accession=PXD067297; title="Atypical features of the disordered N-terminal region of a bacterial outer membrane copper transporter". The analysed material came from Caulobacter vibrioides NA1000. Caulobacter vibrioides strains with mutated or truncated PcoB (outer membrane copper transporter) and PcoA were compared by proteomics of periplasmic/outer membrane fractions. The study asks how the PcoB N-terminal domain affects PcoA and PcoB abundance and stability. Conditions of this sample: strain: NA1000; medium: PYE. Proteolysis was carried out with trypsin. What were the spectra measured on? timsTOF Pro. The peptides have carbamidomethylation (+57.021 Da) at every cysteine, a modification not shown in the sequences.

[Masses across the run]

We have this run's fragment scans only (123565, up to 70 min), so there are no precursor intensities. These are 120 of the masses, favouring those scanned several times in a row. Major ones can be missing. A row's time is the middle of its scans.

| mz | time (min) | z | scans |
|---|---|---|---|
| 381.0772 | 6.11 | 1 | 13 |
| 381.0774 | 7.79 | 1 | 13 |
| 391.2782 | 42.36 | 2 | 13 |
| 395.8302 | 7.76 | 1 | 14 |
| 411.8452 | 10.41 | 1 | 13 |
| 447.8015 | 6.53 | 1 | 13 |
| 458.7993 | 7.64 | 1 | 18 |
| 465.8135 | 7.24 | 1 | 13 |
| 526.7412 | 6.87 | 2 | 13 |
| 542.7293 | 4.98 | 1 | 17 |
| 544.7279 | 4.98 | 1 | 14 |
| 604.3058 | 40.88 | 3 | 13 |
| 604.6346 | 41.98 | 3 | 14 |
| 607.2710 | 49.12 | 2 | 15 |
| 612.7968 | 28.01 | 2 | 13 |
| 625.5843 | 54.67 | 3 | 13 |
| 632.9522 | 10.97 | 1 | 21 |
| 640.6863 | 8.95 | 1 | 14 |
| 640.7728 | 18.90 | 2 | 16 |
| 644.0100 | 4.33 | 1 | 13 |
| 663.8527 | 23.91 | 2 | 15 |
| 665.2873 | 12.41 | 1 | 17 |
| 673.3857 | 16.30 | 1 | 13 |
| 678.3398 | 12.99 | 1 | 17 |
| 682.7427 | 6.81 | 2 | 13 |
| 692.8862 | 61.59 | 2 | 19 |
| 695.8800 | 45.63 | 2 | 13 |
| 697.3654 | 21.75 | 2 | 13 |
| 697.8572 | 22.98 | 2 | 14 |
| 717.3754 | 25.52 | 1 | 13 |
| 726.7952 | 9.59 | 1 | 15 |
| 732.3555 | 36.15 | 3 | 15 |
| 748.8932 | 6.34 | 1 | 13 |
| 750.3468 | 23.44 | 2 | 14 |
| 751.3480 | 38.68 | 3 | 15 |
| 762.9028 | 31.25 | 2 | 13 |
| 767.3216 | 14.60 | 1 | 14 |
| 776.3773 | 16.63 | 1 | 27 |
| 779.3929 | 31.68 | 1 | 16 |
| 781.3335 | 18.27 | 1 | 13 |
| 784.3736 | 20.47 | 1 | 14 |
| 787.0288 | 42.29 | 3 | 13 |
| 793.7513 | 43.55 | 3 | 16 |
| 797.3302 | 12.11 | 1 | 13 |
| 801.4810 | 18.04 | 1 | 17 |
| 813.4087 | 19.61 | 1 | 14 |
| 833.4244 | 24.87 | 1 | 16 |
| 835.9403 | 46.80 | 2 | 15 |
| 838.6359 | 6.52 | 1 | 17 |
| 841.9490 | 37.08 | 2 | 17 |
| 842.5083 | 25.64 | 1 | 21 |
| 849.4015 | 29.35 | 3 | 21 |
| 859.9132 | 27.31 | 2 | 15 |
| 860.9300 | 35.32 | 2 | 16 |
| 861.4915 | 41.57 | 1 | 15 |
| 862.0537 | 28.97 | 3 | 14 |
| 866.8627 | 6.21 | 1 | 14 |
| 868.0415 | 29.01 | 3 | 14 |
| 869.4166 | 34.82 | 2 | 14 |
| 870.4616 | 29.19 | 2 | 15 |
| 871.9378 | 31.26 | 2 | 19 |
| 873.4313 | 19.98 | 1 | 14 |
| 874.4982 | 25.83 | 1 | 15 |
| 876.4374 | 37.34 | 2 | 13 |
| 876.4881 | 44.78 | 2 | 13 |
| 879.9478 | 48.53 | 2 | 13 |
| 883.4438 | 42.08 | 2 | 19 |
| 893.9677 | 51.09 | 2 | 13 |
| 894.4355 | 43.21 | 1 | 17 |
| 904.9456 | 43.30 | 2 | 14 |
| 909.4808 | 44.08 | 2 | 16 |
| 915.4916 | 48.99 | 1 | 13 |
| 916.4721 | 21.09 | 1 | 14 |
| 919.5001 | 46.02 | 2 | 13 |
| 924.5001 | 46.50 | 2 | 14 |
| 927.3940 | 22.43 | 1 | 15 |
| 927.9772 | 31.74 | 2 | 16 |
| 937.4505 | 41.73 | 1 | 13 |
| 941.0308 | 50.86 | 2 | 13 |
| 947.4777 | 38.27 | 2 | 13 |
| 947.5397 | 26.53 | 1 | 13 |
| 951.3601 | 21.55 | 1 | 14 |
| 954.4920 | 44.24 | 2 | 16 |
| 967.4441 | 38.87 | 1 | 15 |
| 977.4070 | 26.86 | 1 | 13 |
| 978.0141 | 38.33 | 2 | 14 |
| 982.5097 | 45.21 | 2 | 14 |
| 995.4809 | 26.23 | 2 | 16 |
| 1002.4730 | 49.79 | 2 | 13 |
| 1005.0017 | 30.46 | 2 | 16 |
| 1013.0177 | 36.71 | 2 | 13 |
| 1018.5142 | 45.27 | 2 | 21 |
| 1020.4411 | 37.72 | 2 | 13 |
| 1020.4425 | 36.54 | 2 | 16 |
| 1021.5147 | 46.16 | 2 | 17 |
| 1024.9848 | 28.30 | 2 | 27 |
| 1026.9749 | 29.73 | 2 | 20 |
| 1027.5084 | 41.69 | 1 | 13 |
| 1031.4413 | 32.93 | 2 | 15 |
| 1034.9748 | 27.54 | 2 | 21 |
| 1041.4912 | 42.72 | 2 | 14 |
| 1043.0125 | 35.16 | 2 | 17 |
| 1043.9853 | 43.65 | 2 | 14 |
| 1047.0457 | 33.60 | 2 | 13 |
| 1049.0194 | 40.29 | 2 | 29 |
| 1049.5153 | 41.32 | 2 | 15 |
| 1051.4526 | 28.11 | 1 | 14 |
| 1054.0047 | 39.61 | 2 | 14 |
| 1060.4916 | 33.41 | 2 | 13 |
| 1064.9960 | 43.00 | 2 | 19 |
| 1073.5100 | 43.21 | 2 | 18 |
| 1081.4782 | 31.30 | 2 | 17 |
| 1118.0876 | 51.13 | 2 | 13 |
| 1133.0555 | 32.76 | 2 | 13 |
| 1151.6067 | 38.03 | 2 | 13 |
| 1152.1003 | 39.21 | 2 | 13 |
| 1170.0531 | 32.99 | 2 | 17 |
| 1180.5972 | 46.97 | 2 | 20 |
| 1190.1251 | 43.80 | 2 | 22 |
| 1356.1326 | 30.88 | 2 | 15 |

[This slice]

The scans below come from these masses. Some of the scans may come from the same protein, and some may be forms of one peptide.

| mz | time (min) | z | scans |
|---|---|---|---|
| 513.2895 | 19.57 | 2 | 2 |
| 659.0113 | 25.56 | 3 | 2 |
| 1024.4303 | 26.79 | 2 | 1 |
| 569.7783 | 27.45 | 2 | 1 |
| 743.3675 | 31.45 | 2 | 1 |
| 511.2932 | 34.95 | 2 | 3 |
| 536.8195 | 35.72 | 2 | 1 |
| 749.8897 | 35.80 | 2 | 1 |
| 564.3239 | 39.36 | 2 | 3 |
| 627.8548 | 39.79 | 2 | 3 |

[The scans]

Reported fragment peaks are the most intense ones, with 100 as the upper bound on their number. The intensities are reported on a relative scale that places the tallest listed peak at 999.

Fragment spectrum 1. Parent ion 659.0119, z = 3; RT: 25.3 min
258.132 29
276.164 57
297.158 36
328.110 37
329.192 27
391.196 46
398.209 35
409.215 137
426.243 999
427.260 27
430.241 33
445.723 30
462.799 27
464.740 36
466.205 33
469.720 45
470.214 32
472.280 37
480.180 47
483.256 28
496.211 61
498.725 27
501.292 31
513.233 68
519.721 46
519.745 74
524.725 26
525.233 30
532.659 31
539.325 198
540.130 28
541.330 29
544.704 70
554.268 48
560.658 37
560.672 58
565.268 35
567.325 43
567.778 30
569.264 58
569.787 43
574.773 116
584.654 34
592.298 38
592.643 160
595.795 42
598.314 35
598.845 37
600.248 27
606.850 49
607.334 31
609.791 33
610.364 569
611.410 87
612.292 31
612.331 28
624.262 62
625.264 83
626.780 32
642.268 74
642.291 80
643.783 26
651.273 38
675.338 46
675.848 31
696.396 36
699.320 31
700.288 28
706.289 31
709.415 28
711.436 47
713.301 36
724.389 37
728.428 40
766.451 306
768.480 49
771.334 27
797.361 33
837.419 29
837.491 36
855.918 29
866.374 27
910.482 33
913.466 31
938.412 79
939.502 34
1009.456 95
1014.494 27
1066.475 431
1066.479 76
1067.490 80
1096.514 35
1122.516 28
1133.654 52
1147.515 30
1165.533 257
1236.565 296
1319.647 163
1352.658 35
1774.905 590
Putative IDs:
- TVPDDGKEPAGAAGVALPPGR (prob. 90%)
Protein: peptidoglycan lytic exotransglycosylase (CCNA_03856, A0A0H3CDC9)
Marked peaks:
328.110	internal-PDD
329.192	y3
409.215	y4-NH3
426.243	y4
539.325	y5
567.325	y13++
610.364	y6
642.268	internal-PDDGKE
766.451	y8
837.491	y9
1067.490	b11
1133.654	y13
1774.905	y19

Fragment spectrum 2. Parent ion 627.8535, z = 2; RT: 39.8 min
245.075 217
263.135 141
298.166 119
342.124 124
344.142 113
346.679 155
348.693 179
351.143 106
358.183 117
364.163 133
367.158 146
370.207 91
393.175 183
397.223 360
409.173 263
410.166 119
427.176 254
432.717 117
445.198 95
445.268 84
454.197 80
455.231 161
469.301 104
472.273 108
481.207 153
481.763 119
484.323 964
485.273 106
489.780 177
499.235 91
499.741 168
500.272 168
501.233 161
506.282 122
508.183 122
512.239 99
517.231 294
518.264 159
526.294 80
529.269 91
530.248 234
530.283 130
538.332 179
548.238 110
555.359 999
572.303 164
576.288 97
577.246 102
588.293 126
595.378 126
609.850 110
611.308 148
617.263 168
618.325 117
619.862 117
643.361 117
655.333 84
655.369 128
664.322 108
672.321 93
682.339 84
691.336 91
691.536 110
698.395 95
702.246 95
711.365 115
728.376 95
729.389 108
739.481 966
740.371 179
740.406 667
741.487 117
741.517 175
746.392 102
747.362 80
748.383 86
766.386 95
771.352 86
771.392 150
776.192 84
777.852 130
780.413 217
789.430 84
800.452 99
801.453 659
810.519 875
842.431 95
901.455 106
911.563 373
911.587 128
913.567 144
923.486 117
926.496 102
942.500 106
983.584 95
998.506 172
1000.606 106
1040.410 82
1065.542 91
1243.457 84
Putative IDs:
- EDVTALAAPVLR (prob. 99%)
Protein: AAA-family ATPase (CCNA_02917, A0A0H3CBU4)
Marked peaks:
245.075	b2
344.142	b3
427.176	b4-H2O
445.198	b4
484.323	y4
538.332	y5-NH3
555.359	y5
611.308	b6-H2O
682.339	b7-H2O
739.481	y7
771.392	b8
810.519	y8
911.563	y9

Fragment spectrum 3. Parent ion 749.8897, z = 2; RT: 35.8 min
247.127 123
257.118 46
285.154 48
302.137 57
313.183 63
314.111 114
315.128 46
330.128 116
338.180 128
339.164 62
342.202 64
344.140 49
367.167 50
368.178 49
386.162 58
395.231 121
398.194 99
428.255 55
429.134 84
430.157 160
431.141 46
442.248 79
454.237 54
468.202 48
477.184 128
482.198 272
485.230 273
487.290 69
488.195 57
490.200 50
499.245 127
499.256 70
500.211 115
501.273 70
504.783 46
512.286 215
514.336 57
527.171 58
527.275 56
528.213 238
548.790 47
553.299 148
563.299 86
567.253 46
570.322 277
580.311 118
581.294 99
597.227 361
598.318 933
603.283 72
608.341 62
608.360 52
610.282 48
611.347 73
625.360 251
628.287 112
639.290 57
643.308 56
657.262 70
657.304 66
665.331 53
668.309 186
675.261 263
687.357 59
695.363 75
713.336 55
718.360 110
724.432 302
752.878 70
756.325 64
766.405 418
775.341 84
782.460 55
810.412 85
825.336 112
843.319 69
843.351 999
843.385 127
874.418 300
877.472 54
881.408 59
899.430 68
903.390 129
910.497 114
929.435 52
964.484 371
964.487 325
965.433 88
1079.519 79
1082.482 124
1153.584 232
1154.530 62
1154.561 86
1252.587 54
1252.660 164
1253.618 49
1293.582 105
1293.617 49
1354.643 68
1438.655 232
Putative IDs:
- AAIGQAIVGQDEVVE (prob. 80%)
- other (prob. 20%)
Protein: AAA-family ATPase (CCNA_02917, A0A0H3CBU4), if the peptide is right
Marked peaks:
247.127	y2
313.183	b4
512.286	b6
608.341	b7-NH3
625.360	b7
724.432	b8
775.341	y7
874.418	y8
1153.584	b12
1252.660	b13

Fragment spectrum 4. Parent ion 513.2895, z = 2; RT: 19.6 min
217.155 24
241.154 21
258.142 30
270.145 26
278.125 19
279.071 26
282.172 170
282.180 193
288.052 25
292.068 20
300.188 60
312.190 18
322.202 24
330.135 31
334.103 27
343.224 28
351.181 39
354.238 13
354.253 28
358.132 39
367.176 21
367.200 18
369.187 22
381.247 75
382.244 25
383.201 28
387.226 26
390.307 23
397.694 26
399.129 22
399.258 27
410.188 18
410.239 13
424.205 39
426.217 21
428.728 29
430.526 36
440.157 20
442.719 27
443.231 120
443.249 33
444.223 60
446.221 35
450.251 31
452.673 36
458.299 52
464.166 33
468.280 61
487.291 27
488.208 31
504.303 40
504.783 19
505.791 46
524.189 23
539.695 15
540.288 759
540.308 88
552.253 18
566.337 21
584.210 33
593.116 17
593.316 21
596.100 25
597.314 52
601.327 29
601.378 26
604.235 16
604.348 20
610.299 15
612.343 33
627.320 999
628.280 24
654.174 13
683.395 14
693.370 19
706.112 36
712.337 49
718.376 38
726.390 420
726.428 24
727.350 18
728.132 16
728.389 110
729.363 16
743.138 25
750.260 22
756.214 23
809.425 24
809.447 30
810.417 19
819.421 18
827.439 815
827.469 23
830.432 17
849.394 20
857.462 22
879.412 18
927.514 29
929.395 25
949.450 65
Putative IDs:
- VVTVSPGGPGR (prob. 99%)
Protein: SalR-family ligand-binding transcriptional regulator (CCNA_01829, A0A0H3C973)
Marked peaks:
282.180	b3-H2O
300.188	b3
369.187	y4-NH3
381.247	b4-H2O
387.226	internal-VTVS
399.258	b4
426.217	y5-NH3
443.231	y5
468.280	b5-H2O
504.783	parent-NH3++
540.288	y6
610.299	y7-NH3
627.320	y7
726.390	y8
809.425	y9-H2O
810.417	y9-NH3
827.439	y9

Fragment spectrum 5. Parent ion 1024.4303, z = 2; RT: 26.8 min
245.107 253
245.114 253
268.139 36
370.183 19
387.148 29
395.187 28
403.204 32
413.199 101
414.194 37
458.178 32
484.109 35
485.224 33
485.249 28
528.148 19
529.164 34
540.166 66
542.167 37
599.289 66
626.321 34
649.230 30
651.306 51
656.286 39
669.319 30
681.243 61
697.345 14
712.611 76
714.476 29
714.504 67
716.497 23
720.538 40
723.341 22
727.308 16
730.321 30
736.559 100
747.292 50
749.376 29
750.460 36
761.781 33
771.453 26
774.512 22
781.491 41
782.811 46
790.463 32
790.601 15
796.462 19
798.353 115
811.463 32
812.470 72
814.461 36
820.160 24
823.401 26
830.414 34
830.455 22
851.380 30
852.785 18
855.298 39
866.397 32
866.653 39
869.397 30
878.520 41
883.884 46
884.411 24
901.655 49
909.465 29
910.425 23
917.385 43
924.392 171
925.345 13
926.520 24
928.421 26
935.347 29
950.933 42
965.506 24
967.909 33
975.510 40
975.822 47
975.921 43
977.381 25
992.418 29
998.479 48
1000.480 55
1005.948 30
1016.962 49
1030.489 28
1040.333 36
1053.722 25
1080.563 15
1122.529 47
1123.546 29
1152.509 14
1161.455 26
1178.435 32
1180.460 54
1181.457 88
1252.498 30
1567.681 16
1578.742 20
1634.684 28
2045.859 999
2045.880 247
Putative IDs: not identified

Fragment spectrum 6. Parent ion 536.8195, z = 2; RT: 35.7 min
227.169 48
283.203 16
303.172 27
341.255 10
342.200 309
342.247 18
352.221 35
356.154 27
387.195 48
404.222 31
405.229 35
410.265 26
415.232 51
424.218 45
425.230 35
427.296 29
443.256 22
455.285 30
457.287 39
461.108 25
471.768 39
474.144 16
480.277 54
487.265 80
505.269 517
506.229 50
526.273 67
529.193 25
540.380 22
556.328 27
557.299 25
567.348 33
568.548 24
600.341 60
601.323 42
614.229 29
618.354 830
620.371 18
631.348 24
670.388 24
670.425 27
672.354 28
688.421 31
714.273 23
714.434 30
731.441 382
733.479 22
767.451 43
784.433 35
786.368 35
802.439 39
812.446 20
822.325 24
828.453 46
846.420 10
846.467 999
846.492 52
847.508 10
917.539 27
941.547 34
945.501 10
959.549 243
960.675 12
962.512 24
Putative IDs:
- ILDLITTQR (prob. 99%)
Protein: SalR-family ligand-binding transcriptional regulator (CCNA_01829, A0A0H3C973)
Marked peaks:
303.172	y2
342.200	b3
387.195	y3-NH3
404.222	y3
455.285	b4
471.768	y8-NH3++
480.277	y8++
487.265	y4-H2O
505.269	y4
600.341	y5-H2O
601.323	y5-NH3
618.354	y5
731.441	y6
828.453	y7-H2O
846.467	y7
941.547	y8-H2O
959.549	y8

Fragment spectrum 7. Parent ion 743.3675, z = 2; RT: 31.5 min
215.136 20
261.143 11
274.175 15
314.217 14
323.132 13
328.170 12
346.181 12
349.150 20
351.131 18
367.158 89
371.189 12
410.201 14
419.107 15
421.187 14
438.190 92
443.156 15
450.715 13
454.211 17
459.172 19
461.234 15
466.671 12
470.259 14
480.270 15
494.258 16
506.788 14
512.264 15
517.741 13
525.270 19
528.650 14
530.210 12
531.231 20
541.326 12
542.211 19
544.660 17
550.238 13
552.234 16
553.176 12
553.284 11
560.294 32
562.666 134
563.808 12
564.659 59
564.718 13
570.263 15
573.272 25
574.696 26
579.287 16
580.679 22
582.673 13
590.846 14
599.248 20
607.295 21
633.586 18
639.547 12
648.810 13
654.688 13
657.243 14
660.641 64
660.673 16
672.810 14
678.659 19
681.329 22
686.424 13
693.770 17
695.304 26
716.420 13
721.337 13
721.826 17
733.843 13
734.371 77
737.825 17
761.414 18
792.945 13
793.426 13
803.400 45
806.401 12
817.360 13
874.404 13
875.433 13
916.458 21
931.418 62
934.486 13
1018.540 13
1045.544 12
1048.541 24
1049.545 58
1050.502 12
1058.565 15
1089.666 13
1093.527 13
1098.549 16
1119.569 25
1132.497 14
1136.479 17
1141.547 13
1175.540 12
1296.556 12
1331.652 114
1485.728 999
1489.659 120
Putative IDs:
- PGPDAPSAIQDYVR (prob. 40%)
- other (prob. 60%)
Protein: AAA-family ATPase (CCNA_02917, A0A0H3CBU4), if the peptide is right
Marked peaks:
349.150	b4-H2O
367.158	b4
410.201	a5
438.190	b5
560.294	y10++
734.371	parent-H2O++
793.426	y6
806.401	b9
916.458	b10-H2O
1048.541	y9
1119.569	y10
1331.652	y12
1485.728	parent

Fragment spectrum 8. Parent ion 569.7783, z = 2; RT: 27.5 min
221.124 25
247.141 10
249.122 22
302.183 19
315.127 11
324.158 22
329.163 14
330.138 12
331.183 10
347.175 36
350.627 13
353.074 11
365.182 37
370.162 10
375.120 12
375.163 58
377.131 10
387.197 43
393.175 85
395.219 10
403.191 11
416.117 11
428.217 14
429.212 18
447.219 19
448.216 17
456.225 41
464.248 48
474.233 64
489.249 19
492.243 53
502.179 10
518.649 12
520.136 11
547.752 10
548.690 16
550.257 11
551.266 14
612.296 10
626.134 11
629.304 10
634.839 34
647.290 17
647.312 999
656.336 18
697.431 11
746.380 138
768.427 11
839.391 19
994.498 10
Putative IDs:
- GSTFVPYPDR (prob. 99%)
Protein: peptidoglycan lytic exotransglycosylase (CCNA_03856, A0A0H3CDC9)
Marked peaks:
247.141	internal-FV
249.122	internal-TF
324.158	y5++
365.182	y6-NH3++
375.163	b4-H2O
387.197	y3
393.175	b4
464.248	a5
474.233	b5-H2O
492.243	b5
550.257	y4
629.304	y5-H2O
647.312	y5
746.380	y6
994.498	y8

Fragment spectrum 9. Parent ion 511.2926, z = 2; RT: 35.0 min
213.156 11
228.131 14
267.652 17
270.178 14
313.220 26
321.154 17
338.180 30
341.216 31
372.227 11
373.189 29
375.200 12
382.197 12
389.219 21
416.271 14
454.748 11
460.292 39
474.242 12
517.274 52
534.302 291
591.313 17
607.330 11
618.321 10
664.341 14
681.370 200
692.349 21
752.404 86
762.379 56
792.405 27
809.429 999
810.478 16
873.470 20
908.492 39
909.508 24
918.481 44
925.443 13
Putative IDs:
- LVGAFPVYR (prob. 99%)
Protein: peptidoglycan lytic exotransglycosylase (CCNA_03856, A0A0H3CDC9)
Marked peaks:
213.156	b2
228.131	internal-VGA
267.652	y4++
270.178	b3
313.220	a4
321.154	y2-NH3
338.180	y2
341.216	b4
375.200	internal-VGAF
454.748	y8++
517.274	y4-NH3
534.302	y4
664.341	y5-NH3
681.370	y5
752.404	y6
792.405	y7-NH3
809.429	y7
908.492	y8

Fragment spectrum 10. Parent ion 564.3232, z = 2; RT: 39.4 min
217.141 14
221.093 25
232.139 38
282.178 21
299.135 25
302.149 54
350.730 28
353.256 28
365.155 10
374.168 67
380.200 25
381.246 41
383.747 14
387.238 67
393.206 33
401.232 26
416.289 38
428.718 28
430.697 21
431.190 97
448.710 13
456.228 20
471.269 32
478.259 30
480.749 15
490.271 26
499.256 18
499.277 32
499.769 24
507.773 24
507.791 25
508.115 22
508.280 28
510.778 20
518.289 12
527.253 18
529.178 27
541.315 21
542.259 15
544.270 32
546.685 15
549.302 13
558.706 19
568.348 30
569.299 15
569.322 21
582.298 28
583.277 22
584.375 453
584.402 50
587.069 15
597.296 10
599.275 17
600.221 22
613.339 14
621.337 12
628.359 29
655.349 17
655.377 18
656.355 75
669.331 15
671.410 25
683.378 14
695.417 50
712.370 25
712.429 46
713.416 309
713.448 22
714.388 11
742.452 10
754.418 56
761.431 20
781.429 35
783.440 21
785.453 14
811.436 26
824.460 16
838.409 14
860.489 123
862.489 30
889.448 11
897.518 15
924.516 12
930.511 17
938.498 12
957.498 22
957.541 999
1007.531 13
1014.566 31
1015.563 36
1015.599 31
Putative IDs:
- LGPFEPALVGK (prob. 99%)
Protein: peptidoglycan lytic exotransglycosylase (CCNA_03856, A0A0H3CDC9)
Marked peaks:
302.149	internal-GPF
416.289	y4
431.190	internal-GPFE
499.277	y10-NH3++
507.791	y10++
542.259	internal-PFEPA
544.270	b5
584.375	y6
655.349	internal-PFEPAL
695.417	y7-H2O
712.370	b7
713.416	y7
860.489	y8
924.516	b9
957.541	y9
1014.566	y10
1015.563	y10 isotope

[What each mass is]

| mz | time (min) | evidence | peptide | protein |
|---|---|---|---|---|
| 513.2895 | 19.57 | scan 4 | VVTVSPGGPGR | SalR-family ligand-binding transcriptional regulator (A0A0H3C973) |
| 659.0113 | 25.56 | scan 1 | TVPDDGKEPAGAAGVALPPGR | peptidoglycan lytic exotransglycosylase (A0A0H3CDC9) |
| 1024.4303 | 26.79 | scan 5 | no label | - |
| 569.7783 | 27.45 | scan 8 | GSTFVPYPDR | peptidoglycan lytic exotransglycosylase (A0A0H3CDC9) |
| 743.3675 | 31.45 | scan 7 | PGPDAPSAIQDYVR (only a guess) | AAA-family ATPase (A0A0H3CBU4), if the peptide is right |
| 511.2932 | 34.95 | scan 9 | LVGAFPVYR | peptidoglycan lytic exotransglycosylase (A0A0H3CDC9) |
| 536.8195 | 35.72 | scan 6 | ILDLITTQR | SalR-family ligand-binding transcriptional regulator (A0A0H3C973) |
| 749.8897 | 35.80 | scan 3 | AAIGQAIVGQDEVVE (uncertain) | AAA-family ATPase (A0A0H3CBU4), if the peptide is right |
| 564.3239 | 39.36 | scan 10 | LGPFEPALVGK | peptidoglycan lytic exotransglycosylase (A0A0H3CDC9) |
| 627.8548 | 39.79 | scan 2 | EDVTALAAPVLR | AAA-family ATPase (A0A0H3CBU4) |

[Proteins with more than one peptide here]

- Scans 1, 8, 9 and 10: 4 peptides of peptidoglycan lytic exotransglycosylase (CCNA_03856, A0A0H3CDC9). These scans cover residues 167-177, 185-194, 295-315 and 339-347 of its 395 residues.
- Scans 4 and 6: 2 peptides of SalR-family ligand-binding transcriptional regulator (CCNA_01829, A0A0H3C973). These scans cover residues 117-125 and 152-162 of its 348 residues.